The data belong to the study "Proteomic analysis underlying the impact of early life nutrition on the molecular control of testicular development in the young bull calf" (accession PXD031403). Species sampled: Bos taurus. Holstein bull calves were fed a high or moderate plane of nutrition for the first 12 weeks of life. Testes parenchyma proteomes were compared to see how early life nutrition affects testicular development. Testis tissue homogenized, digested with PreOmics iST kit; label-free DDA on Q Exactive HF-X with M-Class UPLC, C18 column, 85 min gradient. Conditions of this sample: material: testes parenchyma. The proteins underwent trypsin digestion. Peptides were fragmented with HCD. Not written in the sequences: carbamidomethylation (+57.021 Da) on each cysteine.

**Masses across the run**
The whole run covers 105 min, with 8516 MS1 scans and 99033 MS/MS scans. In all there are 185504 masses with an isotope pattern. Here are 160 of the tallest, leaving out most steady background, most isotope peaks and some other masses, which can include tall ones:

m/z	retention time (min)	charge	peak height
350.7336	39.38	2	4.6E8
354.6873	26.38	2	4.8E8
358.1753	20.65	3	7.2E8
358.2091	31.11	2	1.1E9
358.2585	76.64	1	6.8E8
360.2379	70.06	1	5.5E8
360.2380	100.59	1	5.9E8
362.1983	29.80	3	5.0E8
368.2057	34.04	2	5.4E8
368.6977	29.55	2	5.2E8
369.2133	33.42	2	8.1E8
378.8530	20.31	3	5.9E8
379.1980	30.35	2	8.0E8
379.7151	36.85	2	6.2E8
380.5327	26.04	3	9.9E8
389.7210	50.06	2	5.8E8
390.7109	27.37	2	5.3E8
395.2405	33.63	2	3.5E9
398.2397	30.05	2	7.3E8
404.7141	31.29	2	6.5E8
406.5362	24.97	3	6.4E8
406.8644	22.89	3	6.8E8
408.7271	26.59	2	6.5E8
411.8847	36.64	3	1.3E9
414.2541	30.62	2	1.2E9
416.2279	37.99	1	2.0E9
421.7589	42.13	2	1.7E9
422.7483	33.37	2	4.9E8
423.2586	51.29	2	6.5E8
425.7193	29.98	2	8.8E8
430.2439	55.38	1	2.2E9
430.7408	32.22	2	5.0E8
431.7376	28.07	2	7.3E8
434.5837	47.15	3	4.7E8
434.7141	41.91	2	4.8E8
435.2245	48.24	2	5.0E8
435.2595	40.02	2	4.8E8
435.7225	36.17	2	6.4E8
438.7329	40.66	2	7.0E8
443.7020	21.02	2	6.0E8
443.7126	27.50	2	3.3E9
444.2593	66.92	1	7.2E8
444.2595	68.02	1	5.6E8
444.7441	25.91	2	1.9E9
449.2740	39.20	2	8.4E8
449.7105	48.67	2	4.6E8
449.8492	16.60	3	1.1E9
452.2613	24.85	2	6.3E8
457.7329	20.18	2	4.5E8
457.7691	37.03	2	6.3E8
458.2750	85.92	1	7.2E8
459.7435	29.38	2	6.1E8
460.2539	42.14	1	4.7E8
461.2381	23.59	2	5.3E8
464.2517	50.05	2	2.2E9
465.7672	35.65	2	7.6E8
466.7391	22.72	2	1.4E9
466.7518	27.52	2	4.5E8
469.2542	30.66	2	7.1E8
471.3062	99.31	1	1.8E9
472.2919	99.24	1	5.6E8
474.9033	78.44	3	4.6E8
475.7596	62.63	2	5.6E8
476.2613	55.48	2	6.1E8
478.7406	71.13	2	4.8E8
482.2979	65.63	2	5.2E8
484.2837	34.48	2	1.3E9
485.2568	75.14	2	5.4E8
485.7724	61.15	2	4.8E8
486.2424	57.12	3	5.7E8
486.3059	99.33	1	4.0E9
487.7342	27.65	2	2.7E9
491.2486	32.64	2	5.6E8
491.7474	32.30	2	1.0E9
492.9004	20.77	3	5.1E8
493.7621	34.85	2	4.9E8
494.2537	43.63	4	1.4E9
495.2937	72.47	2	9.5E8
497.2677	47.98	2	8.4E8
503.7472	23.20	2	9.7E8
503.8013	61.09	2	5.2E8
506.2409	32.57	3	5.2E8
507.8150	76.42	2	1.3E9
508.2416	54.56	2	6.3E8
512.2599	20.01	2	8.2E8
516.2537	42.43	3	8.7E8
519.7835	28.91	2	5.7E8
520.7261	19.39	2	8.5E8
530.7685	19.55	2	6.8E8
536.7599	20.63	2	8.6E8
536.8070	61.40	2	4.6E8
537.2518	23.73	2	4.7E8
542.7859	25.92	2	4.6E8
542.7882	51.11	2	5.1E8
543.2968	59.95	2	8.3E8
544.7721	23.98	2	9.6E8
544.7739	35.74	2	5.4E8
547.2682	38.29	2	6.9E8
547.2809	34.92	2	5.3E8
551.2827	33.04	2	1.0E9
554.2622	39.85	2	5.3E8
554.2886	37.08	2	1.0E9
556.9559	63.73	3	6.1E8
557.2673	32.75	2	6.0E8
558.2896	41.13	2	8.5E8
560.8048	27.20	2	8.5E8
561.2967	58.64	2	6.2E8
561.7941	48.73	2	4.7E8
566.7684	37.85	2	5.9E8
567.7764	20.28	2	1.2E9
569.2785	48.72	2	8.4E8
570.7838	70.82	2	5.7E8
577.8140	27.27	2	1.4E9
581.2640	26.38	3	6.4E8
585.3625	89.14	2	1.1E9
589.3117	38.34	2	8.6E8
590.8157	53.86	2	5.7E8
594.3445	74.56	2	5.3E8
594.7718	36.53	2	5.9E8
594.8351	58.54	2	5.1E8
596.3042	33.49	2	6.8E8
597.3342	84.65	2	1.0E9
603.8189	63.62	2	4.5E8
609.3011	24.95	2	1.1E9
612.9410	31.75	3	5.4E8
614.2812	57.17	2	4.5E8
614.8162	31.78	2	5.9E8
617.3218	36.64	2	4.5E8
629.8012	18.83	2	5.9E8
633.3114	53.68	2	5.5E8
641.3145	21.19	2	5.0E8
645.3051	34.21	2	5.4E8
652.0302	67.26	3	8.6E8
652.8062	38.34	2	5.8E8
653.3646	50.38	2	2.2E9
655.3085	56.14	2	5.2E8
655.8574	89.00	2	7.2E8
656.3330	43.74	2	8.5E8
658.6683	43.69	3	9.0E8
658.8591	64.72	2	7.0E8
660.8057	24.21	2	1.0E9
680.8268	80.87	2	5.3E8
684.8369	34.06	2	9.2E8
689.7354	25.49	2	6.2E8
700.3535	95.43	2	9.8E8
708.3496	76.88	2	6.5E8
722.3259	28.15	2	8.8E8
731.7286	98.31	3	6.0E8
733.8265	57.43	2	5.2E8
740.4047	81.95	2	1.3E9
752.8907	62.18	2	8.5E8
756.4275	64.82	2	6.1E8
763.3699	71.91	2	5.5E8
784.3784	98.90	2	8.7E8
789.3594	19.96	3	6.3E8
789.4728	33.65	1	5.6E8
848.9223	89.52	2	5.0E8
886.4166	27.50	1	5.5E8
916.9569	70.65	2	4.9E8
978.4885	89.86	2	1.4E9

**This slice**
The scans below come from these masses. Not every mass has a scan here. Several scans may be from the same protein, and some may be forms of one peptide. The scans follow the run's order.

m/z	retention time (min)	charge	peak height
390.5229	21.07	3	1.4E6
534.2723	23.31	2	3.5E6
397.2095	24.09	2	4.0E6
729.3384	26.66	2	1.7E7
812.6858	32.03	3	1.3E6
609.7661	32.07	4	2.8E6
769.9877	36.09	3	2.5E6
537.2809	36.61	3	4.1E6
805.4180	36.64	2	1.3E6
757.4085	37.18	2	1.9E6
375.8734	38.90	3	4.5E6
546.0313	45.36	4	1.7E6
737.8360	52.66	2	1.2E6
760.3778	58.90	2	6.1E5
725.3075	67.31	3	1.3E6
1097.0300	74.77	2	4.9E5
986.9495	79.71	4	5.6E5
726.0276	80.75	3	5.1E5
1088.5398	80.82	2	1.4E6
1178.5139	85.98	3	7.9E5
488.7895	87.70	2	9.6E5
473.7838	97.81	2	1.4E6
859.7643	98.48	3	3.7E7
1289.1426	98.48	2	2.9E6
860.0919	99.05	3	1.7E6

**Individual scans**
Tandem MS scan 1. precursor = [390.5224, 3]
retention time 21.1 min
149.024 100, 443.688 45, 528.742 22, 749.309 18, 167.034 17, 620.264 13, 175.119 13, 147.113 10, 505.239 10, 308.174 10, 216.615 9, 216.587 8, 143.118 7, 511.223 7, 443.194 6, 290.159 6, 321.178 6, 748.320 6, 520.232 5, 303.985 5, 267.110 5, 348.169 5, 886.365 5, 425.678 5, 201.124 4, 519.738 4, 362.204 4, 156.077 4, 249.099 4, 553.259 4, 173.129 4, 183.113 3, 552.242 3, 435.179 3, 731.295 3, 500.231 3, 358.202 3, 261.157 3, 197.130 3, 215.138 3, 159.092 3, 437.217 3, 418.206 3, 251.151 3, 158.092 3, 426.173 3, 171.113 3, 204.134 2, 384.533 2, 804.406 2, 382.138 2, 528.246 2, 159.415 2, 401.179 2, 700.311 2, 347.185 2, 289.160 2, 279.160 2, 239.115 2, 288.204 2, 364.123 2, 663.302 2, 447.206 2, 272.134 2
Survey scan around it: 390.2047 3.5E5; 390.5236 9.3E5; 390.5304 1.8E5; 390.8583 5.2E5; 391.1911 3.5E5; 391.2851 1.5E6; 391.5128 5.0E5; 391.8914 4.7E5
What it could be:
#1 LGIHEDSQ[Deamidated]NR	70%
#2 LGIHEDSQN[Deamidated]R	25%
Same sequence; the site is what is uncertain.
Source protein: Heat shock protein HSP 90-alpha (HSP90AA1, Q76LV2)
Explained peaks for the first candidate: y1 at 175.119 | y2 at 289.160 | y3 at 418.206 | y4 at 505.239 | y5 at 620.264 | y6 at 749.309 | y7 at 886.365 | y7++ at 443.688 | y8++ at 500.231 | y9++ at 528.742 | b2 at 171.113 | y1-NH3 at 158.092 | y2-NH3 at 272.134 | y3-NH3 at 401.179 | y6-H2O at 731.295 | y7-NH3++ at 435.179 | y9-H2O++ at 519.738 | y9-NH3++ at 520.232 | a2 at 143.118 | internal-GIH at 308.174 | internal-HED at 382.138 | internal-GIHE at 437.217

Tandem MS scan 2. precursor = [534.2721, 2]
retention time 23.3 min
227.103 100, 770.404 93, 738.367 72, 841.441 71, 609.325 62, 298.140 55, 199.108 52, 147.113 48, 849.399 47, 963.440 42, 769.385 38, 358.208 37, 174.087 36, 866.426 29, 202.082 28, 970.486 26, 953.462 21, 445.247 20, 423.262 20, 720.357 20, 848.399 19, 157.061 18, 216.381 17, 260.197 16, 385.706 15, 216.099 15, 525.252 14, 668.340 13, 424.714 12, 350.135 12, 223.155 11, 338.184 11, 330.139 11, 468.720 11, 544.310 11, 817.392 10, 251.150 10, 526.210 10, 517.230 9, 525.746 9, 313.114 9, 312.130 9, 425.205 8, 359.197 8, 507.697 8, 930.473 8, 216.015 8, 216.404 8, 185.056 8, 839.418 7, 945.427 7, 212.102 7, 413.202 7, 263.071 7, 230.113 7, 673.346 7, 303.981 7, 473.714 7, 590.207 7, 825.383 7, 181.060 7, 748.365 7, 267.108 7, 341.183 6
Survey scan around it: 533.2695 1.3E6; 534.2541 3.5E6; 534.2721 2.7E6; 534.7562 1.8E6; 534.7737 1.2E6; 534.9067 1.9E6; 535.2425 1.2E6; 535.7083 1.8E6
What it could be:
#1 PEAPEVSPNK	99%
Source protein: Basal cell adhesion molecule (BCAM, Q9MZ08)
Explained peaks: y1 at 147.113 | y3 at 358.208 | y5 at 544.310 | y6 at 673.346 | y7 at 770.404 | y7++ at 385.706 | y8 at 841.441 | y9 at 970.486 | b2 at 227.103 | b3 at 298.140 | y3-NH3 at 341.183 | y9-NH3 at 953.462 | a2 at 199.108 | internal-PN at 212.102 | internal-PEVS at 413.202

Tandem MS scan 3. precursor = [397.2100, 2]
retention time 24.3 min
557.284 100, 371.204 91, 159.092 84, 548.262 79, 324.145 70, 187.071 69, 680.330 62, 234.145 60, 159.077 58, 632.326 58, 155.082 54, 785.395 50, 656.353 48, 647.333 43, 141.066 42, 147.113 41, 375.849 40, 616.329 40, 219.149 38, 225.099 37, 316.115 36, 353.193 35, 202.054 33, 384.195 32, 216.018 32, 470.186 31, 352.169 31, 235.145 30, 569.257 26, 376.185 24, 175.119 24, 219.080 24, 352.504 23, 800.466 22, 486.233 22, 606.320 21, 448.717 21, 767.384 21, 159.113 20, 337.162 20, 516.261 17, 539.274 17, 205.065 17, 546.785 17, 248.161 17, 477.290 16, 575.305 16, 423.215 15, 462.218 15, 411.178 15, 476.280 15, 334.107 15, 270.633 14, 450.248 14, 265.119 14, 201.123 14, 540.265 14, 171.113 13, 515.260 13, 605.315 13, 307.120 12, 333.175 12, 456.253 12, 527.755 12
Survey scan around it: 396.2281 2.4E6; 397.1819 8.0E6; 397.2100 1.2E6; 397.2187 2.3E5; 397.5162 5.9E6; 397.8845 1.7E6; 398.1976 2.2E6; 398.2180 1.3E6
What it could be:
#1 LGM[Oxidation]DLTK	90%
Source protein: Oxysterol-binding protein (OSBPL9, Q0P5N3)
Explained peaks: y1 at 147.113 | y2 at 248.161 | y6 at 680.330 | b2 at 171.113 | y6-CH4SO at 616.329

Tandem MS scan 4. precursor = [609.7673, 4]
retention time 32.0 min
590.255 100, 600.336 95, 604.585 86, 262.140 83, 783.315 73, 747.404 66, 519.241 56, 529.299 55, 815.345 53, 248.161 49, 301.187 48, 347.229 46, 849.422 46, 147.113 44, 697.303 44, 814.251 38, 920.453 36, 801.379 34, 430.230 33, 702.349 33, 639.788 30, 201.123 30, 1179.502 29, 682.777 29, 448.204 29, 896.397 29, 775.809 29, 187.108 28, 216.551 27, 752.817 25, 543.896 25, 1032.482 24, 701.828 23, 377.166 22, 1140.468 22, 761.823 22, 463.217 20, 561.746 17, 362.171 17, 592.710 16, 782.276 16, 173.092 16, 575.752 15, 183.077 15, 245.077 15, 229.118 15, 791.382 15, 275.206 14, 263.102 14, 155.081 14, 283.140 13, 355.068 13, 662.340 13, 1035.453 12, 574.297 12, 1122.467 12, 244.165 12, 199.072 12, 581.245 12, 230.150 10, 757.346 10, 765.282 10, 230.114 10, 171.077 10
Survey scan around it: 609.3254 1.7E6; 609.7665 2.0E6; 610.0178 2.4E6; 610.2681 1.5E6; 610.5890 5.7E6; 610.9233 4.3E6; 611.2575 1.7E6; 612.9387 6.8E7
What it could be:
#1 ESDDKPEIEDVGSDEEEEEKK	99%
Source protein: Heat shock protein HSP 90-alpha (HSP90AA1, Q76LV2)
Explained peaks: y1 at 147.113 | y2 at 275.206 | y5 at 662.340 | y6 at 791.382 | y8 at 1035.453 | y9 at 1122.467 | y9++ at 561.746 | y10 at 1179.502 | y10++ at 590.255 | y11++ at 639.788 | y12++ at 697.303 | y13++ at 761.823 | y10-H2O++ at 581.245 | y13-H2O++ at 752.817 | b2-H2O at 199.072 | b7-H2O at 783.315 | b8-H2O at 896.397 | b10-H2O at 1140.468

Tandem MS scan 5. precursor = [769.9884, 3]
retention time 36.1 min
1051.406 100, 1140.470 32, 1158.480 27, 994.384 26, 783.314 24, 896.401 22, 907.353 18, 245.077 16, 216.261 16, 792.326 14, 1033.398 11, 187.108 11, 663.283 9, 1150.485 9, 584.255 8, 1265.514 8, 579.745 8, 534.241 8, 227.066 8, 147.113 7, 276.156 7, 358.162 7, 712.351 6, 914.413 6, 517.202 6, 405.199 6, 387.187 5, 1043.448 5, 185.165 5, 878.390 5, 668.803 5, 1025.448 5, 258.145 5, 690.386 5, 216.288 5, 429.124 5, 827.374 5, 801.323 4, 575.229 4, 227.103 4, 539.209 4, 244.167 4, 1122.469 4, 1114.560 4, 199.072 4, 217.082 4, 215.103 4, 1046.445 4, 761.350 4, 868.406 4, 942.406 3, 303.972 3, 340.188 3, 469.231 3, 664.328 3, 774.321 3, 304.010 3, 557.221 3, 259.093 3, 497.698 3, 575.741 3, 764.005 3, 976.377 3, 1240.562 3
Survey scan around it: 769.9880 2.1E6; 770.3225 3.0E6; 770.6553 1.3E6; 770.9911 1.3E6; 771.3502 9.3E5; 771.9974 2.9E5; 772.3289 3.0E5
Compared with scan 4, the neutral mass is about 128.10 Da lighter. The peaks in common include scan 4's y1. Shifted by that mass, divided by the ion's charge: that scan's y5 to 534.241 (y4 here), y6 to 663.283 (y5 here), y8 to 907.353 (y7 here), y9 to 994.384 (y8 here), y9++ to 497.698 (y8++ here).
What it could be:
#1 ESDDKPEIEDVGSDEEEEEK	99%
Source protein: Heat shock protein HSP 90-alpha (HSP90AA1, Q76LV2)
Explained peaks: y1 at 147.113 | y2 at 276.156 | y3 at 405.199 | y4 at 534.241 | y5 at 663.283 | y6 at 792.326 | y7 at 907.353 | y8 at 994.384 | y8++ at 497.698 | y9 at 1051.406 | y10 at 1150.485 | y10++ at 575.741 | y11 at 1265.514 | y18++ at 1046.445 | b2 at 217.082 | b5 at 575.229 | b7 at 801.323 | b8 at 914.413 | b9 at 1043.448 | b10 at 1158.480 | b10++ at 579.745 | y2-H2O at 258.145 | y3-H2O at 387.187 | y6-H2O at 774.321 | y8-H2O at 976.377 | y9-H2O at 1033.398 | y9-H2O++ at 517.202 | b2-H2O at 199.072 | b4-H2O at 429.124 | b5-H2O at 557.221 | b7-H2O at 783.314 | b8-H2O at 896.401 | b9-H2O at 1025.448 | b10-H2O at 1140.470 | internal-DV-CO at 187.108 | internal-DV at 215.103 | internal-ED-H2O at 227.066 | internal-PE at 227.103 | internal-ED at 245.077 | internal-EE at 259.093 | internal-PEI at 340.188 | internal-IED at 358.162 | internal-PEIE at 469.231 | internal-PEIED at 584.255

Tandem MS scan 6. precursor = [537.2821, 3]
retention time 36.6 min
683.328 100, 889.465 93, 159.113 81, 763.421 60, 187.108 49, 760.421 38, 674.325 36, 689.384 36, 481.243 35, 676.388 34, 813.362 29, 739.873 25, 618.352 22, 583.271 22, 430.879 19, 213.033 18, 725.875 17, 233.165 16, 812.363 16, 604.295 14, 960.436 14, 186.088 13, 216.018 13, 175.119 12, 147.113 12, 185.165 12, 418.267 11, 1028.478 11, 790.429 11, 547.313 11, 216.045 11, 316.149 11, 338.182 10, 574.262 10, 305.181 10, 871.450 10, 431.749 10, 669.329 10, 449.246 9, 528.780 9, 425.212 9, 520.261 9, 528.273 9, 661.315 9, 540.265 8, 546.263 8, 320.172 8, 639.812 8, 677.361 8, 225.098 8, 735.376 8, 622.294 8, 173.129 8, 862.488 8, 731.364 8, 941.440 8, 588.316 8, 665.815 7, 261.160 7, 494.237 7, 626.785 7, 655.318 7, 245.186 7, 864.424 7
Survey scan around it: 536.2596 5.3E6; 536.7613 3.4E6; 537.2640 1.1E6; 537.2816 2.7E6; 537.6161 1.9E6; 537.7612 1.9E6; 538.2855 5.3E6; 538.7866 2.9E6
What it could be:
#1 LSHSGSQRPEQTGLL	85%
Source protein: Basal cell adhesion molecule (BCAM, Q9MZ08)
Explained peaks: y2 at 245.186 | b3 at 338.182 | b4 at 425.212 | b10++ at 540.265 | b11++ at 604.295 | b13++ at 683.328 | b14++ at 739.873 | b3-H2O at 320.172 | b13-H2O++ at 674.325 | b14-NH3++ at 731.364 | a2 at 173.129

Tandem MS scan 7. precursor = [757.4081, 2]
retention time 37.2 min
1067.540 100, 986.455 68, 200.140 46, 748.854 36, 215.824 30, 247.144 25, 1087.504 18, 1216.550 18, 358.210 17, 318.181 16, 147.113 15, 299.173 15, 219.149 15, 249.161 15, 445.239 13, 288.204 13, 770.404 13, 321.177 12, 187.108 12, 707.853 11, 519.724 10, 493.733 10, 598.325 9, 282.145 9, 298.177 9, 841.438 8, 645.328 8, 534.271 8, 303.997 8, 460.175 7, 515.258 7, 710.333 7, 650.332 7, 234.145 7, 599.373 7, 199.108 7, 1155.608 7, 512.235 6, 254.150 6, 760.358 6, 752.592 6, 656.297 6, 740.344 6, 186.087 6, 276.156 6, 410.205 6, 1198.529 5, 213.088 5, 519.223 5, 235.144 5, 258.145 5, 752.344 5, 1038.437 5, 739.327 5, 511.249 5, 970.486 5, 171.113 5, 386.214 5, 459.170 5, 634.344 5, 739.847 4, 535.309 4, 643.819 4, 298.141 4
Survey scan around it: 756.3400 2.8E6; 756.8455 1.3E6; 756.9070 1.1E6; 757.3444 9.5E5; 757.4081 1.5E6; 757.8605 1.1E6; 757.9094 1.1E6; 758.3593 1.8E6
What it could be:
#1 VFAKPEAPEVSPNK with an M+1 precursor	99%
Source protein: Basal cell adhesion molecule (BCAM, Q9MZ08)
Explained peaks: y1 at 147.113 | y3 at 358.210 | y4 at 445.239 | y7 at 770.404 | y8 at 841.438 | y9 at 970.486 | y10 at 1067.540 | y10++ at 534.271 | y11++ at 598.325 | b2 at 247.144 | b3 at 318.181 | b11 at 1155.608 | a2 at 219.149 | internal-PEA at 298.141

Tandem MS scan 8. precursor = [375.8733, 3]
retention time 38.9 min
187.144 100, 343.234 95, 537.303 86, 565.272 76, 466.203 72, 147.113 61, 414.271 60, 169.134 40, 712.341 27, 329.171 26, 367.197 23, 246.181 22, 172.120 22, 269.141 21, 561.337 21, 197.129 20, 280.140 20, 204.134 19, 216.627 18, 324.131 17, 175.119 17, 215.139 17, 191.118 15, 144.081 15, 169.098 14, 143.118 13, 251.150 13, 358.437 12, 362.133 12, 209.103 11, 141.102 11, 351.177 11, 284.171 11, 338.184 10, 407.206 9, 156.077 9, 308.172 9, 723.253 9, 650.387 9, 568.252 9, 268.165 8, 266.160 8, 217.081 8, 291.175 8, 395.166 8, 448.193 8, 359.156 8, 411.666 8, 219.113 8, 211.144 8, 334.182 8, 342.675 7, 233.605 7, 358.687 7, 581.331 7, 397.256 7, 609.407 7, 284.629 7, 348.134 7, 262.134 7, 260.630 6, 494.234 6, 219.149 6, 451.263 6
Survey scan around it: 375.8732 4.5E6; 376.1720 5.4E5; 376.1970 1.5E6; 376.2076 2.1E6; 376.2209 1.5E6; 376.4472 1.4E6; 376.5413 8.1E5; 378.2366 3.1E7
What it could be:
#1 AAHADVFAPVK	99%
Source protein: Hexosyltransferase (CHPF, E1BMM8)
Explained peaks: y1 at 147.113 | y2 at 246.181 | y3 at 343.234 | y3++ at 172.120 | y4 at 414.271 | y5 at 561.337 | b3 at 280.140 | b4 at 351.177 | b5 at 466.203 | b5++ at 233.605 | b6 at 565.272 | b7 at 712.341 | b5-H2O at 448.193 | internal-AP-CO at 141.102 | internal-AP at 169.098 | internal-PV-CO at 169.134 | internal-FA-CO at 191.118 | internal-PV at 197.129 | internal-AH at 209.103 | internal-FA at 219.113 | internal-APV at 268.165 | internal-HAD at 324.131 | internal-AHAD at 395.166

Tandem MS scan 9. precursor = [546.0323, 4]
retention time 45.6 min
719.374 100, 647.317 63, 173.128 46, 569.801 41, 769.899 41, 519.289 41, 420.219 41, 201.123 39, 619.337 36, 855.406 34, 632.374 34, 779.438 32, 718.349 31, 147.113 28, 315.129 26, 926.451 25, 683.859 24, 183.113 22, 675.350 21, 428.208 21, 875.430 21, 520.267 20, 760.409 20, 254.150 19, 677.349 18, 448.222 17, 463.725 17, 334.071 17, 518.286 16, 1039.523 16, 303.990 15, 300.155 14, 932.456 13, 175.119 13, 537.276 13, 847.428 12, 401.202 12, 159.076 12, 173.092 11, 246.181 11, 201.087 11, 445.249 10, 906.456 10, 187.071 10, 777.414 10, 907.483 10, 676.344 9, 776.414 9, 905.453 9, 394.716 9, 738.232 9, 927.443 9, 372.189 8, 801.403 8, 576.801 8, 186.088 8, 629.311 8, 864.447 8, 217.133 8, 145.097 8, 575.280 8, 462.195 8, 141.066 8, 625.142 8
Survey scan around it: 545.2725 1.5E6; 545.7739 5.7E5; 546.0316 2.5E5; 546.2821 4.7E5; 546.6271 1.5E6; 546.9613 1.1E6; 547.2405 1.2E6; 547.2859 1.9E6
What it could be:
#1 SALTAHPVHDPVHMYQLHK	60%
Source protein: Hexosyltransferase (CHPF, E1BMM8), if the peptide is right
Explained peaks: y1 at 147.113 | y9++ at 576.801 | b2 at 159.076 | b8 at 777.414 | b2-H2O at 141.066 | b3-H2O at 254.150

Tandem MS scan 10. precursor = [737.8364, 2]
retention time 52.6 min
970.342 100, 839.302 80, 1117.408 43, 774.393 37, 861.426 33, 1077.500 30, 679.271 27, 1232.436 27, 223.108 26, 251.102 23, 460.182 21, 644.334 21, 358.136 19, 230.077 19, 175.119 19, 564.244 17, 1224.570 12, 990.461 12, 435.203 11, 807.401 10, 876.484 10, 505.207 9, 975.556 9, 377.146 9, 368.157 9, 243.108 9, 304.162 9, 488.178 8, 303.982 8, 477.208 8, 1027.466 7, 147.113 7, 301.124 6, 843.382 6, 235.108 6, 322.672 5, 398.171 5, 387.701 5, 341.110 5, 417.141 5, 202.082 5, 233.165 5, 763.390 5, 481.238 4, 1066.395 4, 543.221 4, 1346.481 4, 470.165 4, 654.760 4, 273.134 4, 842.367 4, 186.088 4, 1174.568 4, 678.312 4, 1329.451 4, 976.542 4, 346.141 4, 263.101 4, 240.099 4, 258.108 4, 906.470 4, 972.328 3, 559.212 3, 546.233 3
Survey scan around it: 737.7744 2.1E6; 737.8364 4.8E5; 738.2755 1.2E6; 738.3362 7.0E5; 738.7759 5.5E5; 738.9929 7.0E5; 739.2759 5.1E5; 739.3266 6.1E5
What it could be:
#1 SYFSESPQTCLR	99%
Source protein: Ribonuclease H2 subunit A (RNASEH2A, Q2TBT5)
Explained peaks: y1 at 175.119 | y6 at 774.393 | y6++ at 387.701 | y7 at 861.426 | y8 at 990.461 | y9 at 1077.500 | y10 at 1224.570 | b2 at 251.102 | b3 at 398.171 | a2 at 223.108
Likely co-fragmented peptide: GANDFMCDEMER, 2+, precursor 737.77. Ions: b3 at 243.108 | y2 at 304.162 | b4 at 358.136 | y3 at 435.203 | b5 at 505.207 | y4 at 564.244 | y5 at 679.271 | y6 at 839.302 | y7 at 970.342 | y8 at 1117.408 | y9 at 1232.436 | y10 at 1346.481

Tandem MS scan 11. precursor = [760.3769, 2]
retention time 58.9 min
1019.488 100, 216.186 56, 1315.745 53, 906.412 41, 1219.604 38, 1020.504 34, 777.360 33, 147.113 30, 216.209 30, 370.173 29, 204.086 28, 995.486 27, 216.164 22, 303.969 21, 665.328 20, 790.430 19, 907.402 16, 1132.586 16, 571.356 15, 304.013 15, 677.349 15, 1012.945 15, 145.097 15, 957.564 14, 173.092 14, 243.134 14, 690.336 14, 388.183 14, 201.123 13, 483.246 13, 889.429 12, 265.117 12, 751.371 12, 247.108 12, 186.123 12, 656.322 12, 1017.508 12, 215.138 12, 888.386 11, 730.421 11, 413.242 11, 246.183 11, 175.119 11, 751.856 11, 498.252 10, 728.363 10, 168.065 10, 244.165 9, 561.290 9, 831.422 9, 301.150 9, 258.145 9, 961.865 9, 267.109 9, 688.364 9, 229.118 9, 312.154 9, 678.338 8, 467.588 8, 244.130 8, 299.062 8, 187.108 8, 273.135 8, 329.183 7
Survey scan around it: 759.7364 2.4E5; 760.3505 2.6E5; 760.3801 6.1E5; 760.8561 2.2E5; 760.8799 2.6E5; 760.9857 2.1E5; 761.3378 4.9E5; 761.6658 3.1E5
What it could be:
#1 TAQSILESEAEDVK	99%
Source protein: Ribonuclease H2 subunit A (RNASEH2A, Q2TBT5)
Explained peaks: y1 at 147.113 | y2 at 246.183 | y5 at 561.290 | y6 at 690.336 | y7 at 777.360 | y8 at 906.412 | y9 at 1019.488 | y10 at 1132.586 | y11 at 1219.604 | b2 at 173.092 | b3 at 301.150 | b4 at 388.183 | y8-H2O at 888.386 | y12-H2O++ at 665.328 | b4-H2O at 370.173 | a2 at 145.097 | prec-H2O++ at 751.371 | prec-NH3++ at 751.856 | internal-QSI at 329.183

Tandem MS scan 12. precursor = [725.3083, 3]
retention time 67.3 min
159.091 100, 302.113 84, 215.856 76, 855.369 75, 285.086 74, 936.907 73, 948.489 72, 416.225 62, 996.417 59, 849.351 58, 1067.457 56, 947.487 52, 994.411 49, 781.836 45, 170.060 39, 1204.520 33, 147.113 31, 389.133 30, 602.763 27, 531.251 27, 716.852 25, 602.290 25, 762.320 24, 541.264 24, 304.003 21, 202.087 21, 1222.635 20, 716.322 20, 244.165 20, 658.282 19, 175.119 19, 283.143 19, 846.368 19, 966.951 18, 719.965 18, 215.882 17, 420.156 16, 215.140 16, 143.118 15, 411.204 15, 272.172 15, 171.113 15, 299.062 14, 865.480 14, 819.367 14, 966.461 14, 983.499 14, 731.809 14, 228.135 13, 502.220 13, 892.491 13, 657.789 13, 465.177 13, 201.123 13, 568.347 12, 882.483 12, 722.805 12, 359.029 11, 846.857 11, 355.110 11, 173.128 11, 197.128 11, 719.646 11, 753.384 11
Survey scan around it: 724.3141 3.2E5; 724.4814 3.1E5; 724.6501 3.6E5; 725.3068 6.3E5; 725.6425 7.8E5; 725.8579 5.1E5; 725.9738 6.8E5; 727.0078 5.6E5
What it could be:
#1 WDYFTEQHAFSCADGSPR	99%
Source protein: Hexosyltransferase (CHPF, E1BMM8)
Explained peaks: y1 at 175.119 | y2 at 272.172 | y4 at 416.225 | y5 at 531.251 | y6 at 602.290 | y7 at 762.320 | y8 at 849.351 | y9 at 996.417 | y10 at 1067.457 | y11 at 1204.520 | y11++ at 602.763 | y14++ at 781.836 | y15++ at 855.369 | y16++ at 936.907 | y17++ at 994.411 | b2 at 302.113 | b3 at 465.177 | y12-H2O++ at 657.789 | y12-NH3++ at 658.282 | y13-NH3++ at 722.805 | y15-H2O++ at 846.368 | y15-NH3++ at 846.857 | immonium W at 159.091

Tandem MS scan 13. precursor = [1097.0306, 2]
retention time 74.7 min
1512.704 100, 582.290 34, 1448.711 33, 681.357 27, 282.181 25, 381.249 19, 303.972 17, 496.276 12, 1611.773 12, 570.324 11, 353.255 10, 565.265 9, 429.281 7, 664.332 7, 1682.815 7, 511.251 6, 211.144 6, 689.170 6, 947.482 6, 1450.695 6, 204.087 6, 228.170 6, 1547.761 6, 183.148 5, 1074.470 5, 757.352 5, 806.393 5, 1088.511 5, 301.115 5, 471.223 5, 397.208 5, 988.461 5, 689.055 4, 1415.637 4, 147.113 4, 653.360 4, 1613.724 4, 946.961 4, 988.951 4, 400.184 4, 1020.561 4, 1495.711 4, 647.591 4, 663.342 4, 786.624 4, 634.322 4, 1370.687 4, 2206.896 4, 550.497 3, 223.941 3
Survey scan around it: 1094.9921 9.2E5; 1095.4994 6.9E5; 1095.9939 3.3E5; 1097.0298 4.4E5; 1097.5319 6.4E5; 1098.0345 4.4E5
What it could be:
#1 N[Deamidated]GQPLAVPLEVNSEGYM[Oxidation]TTR	50%
#2 NGQ[Deamidated]PLAVPLEVNSEGYM[Oxidation]TTR	35%
Same sequence; the site is what is uncertain.
Source protein: Basal cell adhesion molecule (BCAM, Q9MZ08)
Explained peaks for the first candidate: y9 at 1074.470 | y12 at 1415.637 | y13 at 1512.704 | y14 at 1611.773 | y14++ at 806.393 | y15 at 1682.815 | y17++ at 946.961 | b3 at 301.115 | b5 at 511.251 | b6 at 582.290 | b7 at 681.357 | y13-CH4SO at 1448.711 | b6-NH3 at 565.265 | b7-H2O at 663.342 | b7-NH3 at 664.332 | a7 at 653.360 | prec-NH3++ at 1088.511 | internal-PL-CO at 183.148 | internal-PL at 211.144 | internal-PLA at 282.181 | internal-PLAV at 381.249

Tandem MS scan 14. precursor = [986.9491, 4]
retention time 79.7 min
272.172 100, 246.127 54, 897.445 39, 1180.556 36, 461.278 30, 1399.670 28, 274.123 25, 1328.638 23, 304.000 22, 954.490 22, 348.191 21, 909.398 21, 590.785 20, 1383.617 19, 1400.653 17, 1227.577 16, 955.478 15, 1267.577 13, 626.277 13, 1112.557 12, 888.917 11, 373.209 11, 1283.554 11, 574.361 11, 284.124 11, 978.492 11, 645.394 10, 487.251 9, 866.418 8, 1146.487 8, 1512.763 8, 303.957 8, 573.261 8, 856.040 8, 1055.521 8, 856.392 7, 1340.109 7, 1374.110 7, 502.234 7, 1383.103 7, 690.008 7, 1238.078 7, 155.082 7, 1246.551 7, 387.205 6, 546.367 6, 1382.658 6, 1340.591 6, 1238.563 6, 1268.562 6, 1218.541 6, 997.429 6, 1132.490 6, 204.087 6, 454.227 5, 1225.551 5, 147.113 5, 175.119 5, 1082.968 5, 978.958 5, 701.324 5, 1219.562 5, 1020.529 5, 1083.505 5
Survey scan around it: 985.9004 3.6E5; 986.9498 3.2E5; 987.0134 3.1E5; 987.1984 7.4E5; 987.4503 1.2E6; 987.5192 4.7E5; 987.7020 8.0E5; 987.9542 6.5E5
What it could be:
#1 CILDATGVSCTGDHEGVHYSYLELSPGEPVQEGDPR	90%
Source protein: Hexosyltransferase (CHPF, E1BMM8)
Explained peaks: y1 at 175.119 | y2 at 272.172 | y6 at 701.324 | y8 at 897.445 | y10 at 1083.505 | y11 at 1180.556 | y11++ at 590.785 | y12 at 1267.577 | b2 at 274.123 | b3 at 387.205 | b4 at 502.234 | b5 at 573.261 | b22++ at 1218.541 | b25++ at 1383.103 | b25-H2O++ at 1374.110 | a2 at 246.127 | internal-PGE at 284.124 | internal-EPVQ at 454.227 | internal-PVQEGD at 626.277

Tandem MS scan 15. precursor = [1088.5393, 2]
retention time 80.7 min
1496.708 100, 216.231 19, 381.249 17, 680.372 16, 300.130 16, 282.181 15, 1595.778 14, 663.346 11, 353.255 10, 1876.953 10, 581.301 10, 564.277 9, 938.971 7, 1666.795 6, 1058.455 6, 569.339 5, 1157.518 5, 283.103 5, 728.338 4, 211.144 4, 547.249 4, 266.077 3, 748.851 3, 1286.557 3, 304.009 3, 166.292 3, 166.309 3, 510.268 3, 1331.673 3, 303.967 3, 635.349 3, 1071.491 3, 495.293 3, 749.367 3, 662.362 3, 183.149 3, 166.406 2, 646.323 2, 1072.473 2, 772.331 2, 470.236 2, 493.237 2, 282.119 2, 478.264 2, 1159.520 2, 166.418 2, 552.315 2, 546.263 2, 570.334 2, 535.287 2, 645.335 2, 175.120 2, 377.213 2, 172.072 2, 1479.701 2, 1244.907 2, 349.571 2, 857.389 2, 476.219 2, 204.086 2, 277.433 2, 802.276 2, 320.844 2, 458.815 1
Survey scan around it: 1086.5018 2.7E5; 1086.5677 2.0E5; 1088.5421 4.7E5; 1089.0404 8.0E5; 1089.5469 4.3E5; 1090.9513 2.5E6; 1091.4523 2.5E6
What it could be:
#1 NGQPLAVPLEVNSEGYMTTR	99%
Source protein: Basal cell adhesion molecule (BCAM, Q9MZ08)
Explained peaks: y1 at 175.120 | y3 at 377.213 | y6 at 728.338 | y7 at 857.389 | y9 at 1058.455 | y10 at 1157.518 | y11 at 1286.557 | y13 at 1496.708 | y13++ at 748.851 | y14 at 1595.778 | y15 at 1666.795 | y17 at 1876.953 | y17++ at 938.971 | b2 at 172.072 | b3 at 300.130 | b5 at 510.268 | b6 at 581.301 | b7 at 680.372 | y13-NH3 at 1479.701 | b3-H2O at 282.119 | b3-NH3 at 283.103 | b5-NH3 at 493.237 | b6-NH3 at 564.277 | b7-H2O at 662.362 | b7-NH3 at 663.346 | internal-PL-CO at 183.149 | internal-PL at 211.144 | internal-PLA at 282.181 | internal-PLAV at 381.249

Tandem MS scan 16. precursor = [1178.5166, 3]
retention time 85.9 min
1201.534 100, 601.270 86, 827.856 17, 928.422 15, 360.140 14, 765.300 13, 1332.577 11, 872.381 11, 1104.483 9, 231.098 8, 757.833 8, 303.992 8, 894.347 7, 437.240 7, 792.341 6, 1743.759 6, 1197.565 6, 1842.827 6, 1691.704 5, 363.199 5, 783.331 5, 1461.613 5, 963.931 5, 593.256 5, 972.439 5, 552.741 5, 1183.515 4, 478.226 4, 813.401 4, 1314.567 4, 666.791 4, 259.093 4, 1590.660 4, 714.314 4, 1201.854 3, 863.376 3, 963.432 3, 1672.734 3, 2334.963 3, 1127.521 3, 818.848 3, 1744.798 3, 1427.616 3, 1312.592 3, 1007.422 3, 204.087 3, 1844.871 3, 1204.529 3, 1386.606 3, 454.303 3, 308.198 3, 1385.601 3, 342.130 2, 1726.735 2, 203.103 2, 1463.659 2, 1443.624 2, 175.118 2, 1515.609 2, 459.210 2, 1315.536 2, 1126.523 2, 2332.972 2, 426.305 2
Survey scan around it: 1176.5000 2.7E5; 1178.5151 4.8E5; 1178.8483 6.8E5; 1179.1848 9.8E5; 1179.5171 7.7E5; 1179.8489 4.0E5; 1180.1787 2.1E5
What it could be:
#1 LGLGIDEDDPTADDSSAAVTEEMPPLEGDDDTSR	99%
Source protein: Heat shock protein HSP 90-alpha (HSP90AA1, Q76LV2)
Explained peaks: y1 at 175.118 | y3 at 363.199 | y4 at 478.226 | y5 at 593.256 | y7 at 765.300 | y8 at 894.347 | y9 at 1007.422 | y10 at 1104.483 | y10++ at 552.741 | y11 at 1201.534 | y11++ at 601.270 | y12 at 1332.577 | y12++ at 666.791 | y13 at 1461.613 | y14 at 1590.660 | y15 at 1691.704 | b5 at 454.303 | b8 at 813.401 | b9 at 928.422 | b11 at 1126.523 | b12 at 1197.565 | b13 at 1312.592 | b14 at 1427.616 | b17 at 1672.734 | b18 at 1743.759 | b19 at 1842.827 | b23 at 2332.972 | y11-H2O at 1183.515 | y12-H2O at 1314.567 | y12-NH3 at 1315.536 | y13-H2O at 1443.624 | a5 at 426.305 | internal-TE-CO at 203.103 | internal-TE at 231.098 | internal-EE at 259.093 | internal-PPL at 308.198 | internal-TEE-H2O at 342.130 | internal-TEE at 360.140 | internal-PPLE at 437.240 | internal-VTEE at 459.210

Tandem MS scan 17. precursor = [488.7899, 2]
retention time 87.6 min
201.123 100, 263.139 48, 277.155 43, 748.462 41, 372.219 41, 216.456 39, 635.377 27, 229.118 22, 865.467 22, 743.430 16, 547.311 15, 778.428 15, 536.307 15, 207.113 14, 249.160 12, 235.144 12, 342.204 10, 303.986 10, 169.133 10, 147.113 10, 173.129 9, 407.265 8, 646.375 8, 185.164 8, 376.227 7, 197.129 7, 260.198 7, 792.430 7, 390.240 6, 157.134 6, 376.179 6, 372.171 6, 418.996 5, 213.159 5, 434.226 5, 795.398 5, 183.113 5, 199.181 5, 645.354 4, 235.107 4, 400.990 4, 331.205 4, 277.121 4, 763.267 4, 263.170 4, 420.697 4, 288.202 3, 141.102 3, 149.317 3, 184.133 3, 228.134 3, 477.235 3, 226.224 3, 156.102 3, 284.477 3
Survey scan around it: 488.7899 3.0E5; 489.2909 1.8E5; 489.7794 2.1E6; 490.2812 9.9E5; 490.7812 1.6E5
What it could be:
#1 DIIVEFIK	99%
Source protein: Pre-mRNA-splicing factor 38A (PRPF38A, Q0P5I6)
Explained peaks: y1 at 147.113 | y2 at 260.198 | y3 at 407.265 | y4 at 536.307 | y5 at 635.377 | y6 at 748.462 | b2 at 229.118 | b3 at 342.204 | y3-NH3 at 390.240 | a2 at 201.123

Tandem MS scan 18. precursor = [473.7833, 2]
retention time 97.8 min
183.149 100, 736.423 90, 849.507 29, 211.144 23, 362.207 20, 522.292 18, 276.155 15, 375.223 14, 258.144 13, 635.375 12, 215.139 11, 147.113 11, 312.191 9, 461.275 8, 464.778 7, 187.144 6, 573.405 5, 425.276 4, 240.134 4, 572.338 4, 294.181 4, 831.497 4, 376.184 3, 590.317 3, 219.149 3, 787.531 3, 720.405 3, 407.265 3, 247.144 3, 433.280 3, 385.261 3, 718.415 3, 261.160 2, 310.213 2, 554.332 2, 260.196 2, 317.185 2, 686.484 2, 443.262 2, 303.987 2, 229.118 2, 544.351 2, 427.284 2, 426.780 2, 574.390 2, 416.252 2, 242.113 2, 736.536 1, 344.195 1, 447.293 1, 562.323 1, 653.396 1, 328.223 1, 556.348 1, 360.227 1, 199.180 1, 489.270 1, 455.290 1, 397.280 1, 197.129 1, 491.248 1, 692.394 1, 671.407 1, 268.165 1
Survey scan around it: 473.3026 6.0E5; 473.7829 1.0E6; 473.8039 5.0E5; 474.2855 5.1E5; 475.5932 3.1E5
What it could be:
#1 PITLFVEK	99%
Source protein: Heat shock protein HSP 90-alpha (HSP90AA1, Q76LV2)
Explained peaks: y1 at 147.113 | y2 at 276.155 | y3 at 375.223 | y4 at 522.292 | y5 at 635.375 | y6 at 736.423 | y7 at 849.507 | b2 at 211.144 | b3 at 312.191 | b4 at 425.276 | b5 at 572.338 | b6 at 671.407 | y2-H2O at 258.144 | y6-H2O at 718.415 | y7-H2O at 831.497 | y7-H2O++ at 416.252 | b3-H2O at 294.181 | b4-H2O at 407.265 | b5-H2O at 554.332 | b6-H2O at 653.396 | a2 at 183.149 | a4 at 397.280 | a5 at 544.351 | prec-H2O++ at 464.778 | internal-IT-CO at 187.144 | internal-IT-H2O at 197.129 | internal-IT at 215.139 | internal-FV-CO at 219.149 | internal-VE at 229.118 | internal-FV at 247.144 | internal-LF at 261.160 | internal-ITL-H2O at 310.213 | internal-ITL at 328.223 | internal-TLF-H2O at 344.195 | internal-LFV at 360.227 | internal-TLF at 362.207 | internal-FVE at 376.184 | internal-TLFV at 461.275 | internal-LFVE at 489.270

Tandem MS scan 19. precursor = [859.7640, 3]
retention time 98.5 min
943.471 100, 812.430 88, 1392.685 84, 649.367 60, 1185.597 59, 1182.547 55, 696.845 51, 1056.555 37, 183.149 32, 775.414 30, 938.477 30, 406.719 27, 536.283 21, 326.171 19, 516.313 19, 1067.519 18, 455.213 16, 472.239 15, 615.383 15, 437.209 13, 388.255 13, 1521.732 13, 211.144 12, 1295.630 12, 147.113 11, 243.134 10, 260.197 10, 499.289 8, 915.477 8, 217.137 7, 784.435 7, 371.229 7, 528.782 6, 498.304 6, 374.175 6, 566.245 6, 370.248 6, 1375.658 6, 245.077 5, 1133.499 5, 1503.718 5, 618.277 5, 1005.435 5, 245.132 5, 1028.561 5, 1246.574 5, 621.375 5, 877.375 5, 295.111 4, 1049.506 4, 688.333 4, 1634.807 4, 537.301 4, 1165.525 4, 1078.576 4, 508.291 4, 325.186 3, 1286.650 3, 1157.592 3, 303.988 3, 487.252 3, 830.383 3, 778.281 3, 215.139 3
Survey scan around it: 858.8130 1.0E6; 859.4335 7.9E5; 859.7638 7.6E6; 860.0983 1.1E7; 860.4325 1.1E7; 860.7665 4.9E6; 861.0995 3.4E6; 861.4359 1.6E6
What it could be:
#1 HGLEVIYMIEPIDEYCVQQLK	99%
Source protein: Heat shock protein HSP 90-alpha (HSP90AA1, Q76LV2)
Explained peaks: y1 at 147.113 | y2 at 260.197 | y3 at 388.255 | y4 at 516.313 | y5 at 615.383 | y6 at 775.414 | y7 at 938.477 | y8 at 1067.519 | y9 at 1182.547 | y10 at 1295.630 | y11 at 1392.685 | y11++ at 696.845 | y12 at 1521.732 | y13 at 1634.807 | b4 at 437.209 | b5 at 536.283 | b6 at 649.367 | b6++ at 325.186 | b7 at 812.430 | b7++ at 406.719 | b8 at 943.471 | b8++ at 472.239 | b9 at 1056.555 | b9++ at 528.782 | b10 at 1185.597 | y3-H2O at 370.248 | y3-NH3 at 371.229 | y4-H2O at 498.304 | y4-NH3 at 499.289 | y8-H2O at 1049.506 | y9-NH3 at 1165.525 | y11-NH3 at 1375.658 | y11-NH3++ at 688.333 | y12-H2O at 1503.718 | a5 at 508.291 | a6 at 621.375 | a7 at 784.435 | a8 at 915.477 | a9 at 1028.561 | internal-PI-CO at 183.149 | internal-PI at 211.144 | internal-LE-CO at 215.139 | internal-MI-CO at 217.137 | internal-LE at 243.134 | internal-DE at 245.077 | internal-MI at 245.132 | internal-YM at 295.111 | internal-PID at 326.171 | internal-MIE at 374.175 | internal-EPID at 455.213 | internal-PIDEY at 618.277

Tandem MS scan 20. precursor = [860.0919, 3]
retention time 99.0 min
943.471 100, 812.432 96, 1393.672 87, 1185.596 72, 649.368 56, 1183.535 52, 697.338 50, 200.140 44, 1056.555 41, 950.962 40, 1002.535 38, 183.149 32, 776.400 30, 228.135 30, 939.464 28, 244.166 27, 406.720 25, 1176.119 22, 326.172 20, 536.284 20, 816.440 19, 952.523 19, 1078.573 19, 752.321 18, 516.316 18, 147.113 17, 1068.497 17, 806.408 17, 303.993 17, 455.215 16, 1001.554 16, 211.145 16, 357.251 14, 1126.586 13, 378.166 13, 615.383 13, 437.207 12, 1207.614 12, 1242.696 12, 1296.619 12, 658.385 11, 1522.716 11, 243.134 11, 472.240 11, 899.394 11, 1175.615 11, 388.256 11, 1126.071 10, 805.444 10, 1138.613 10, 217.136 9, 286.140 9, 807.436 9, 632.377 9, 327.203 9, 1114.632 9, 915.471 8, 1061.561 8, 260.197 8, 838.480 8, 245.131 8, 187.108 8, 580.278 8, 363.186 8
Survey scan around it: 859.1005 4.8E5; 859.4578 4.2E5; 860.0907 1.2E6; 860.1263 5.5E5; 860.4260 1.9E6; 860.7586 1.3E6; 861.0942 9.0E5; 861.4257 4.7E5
What it could be:
#1 HGLEVIYMIEPIDEYCVQ[Deamidated]QLK	35%
Source protein: Heat shock protein HSP 90-alpha (HSP90AA1, Q76LV2), if the peptide is right
Explained peaks: y1 at 147.113 | y2 at 260.197 | y3 at 388.256 | y6 at 776.400 | y7 at 939.464 | y8 at 1068.497 | y9 at 1183.535 | y10 at 1296.619 | y11 at 1393.672 | y11++ at 697.338 | y12 at 1522.716 | b5 at 536.284 | b6 at 649.368 | b7 at 812.432 | b7++ at 406.720 | b8 at 943.471 | b8++ at 472.240 | b9 at 1056.555 | b10 at 1185.596 | a8 at 915.471 | internal-PI-CO at 183.149 | internal-PI at 211.145 | internal-MI-CO at 217.136 | internal-LE at 243.134 | internal-MI at 245.131 | internal-PID at 326.172 | internal-EPID at 455.215

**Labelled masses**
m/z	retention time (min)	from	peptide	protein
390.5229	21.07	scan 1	LGIHEDSQ[Deamidated]NR (site uncertain)	HSP90AA1
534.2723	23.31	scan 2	PEAPEVSPNK	BCAM
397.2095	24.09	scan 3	LGM[Oxidation]DLTK	OSBPL9
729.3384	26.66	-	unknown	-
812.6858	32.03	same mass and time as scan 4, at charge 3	ESDDKPEIEDVGSDEEEEEKK	HSP90AA1
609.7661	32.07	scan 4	ESDDKPEIEDVGSDEEEEEKK	HSP90AA1
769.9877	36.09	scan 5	ESDDKPEIEDVGSDEEEEEK	HSP90AA1
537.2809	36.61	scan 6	LSHSGSQRPEQTGLL	BCAM
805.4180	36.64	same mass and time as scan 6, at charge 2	LSHSGSQRPEQTGLL	BCAM
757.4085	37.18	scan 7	VFAKPEAPEVSPNK with an M+1 precursor	BCAM
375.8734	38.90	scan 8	AAHADVFAPVK	CHPF
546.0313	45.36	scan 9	SALTAHPVHDPVHMYQLHK (uncertain)	CHPF, if the peptide is right
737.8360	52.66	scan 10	SYFSESPQTCLR	RNASEH2A
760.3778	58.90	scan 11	TAQSILESEAEDVK	RNASEH2A
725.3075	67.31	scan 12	WDYFTEQHAFSCADGSPR	CHPF
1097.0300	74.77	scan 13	N[Deamidated]GQPLAVPLEVNSEGYM[Oxidation]TTR (site uncertain)	BCAM
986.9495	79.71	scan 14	CILDATGVSCTGDHEGVHYSYLELSPGEPVQEGDPR	CHPF
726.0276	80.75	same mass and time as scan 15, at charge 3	NGQPLAVPLEVNSEGYMTTR	BCAM
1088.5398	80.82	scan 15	NGQPLAVPLEVNSEGYMTTR	BCAM
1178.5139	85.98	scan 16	LGLGIDEDDPTADDSSAAVTEEMPPLEGDDDTSR	HSP90AA1
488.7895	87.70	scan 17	DIIVEFIK	PRPF38A
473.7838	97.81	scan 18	PITLFVEK	HSP90AA1
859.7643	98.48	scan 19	HGLEVIYMIEPIDEYCVQQLK	HSP90AA1
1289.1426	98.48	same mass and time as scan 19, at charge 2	HGLEVIYMIEPIDEYCVQQLK	HSP90AA1
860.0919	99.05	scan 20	HGLEVIYMIEPIDEYCVQ[Deamidated]QLK (only a guess)	HSP90AA1, if the peptide is right

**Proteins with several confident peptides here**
- Scans 1, 4, 5, 16, 18 and 19: 6 peptides of Heat shock protein HSP 90-alpha (HSP90AA1, Q76LV2). These scans cover residues 217-224, 251-271, 448-457, 515-535 and 695-728 of its 733 residues. Scan 20 may belong here too.
- Scans 2, 6, 7, 13 and 15: 4 peptides of Basal cell adhesion molecule (BCAM, Q9MZ08). These scans cover residues 143-156, 188-207 and 595-609 of its 628 residues.
- Scans 8, 12 and 14: 3 peptides of Hexosyltransferase (CHPF, E1BMM8). These scans cover residues 282-317, 394-411 and 557-567 of its 775 residues. Scan 9 may belong here too.
- Scans 10 and 11: 2 peptides of Ribonuclease H2 subunit A (RNASEH2A, Q2TBT5). These scans cover residues 241-254 and 271-282 of its 299 residues.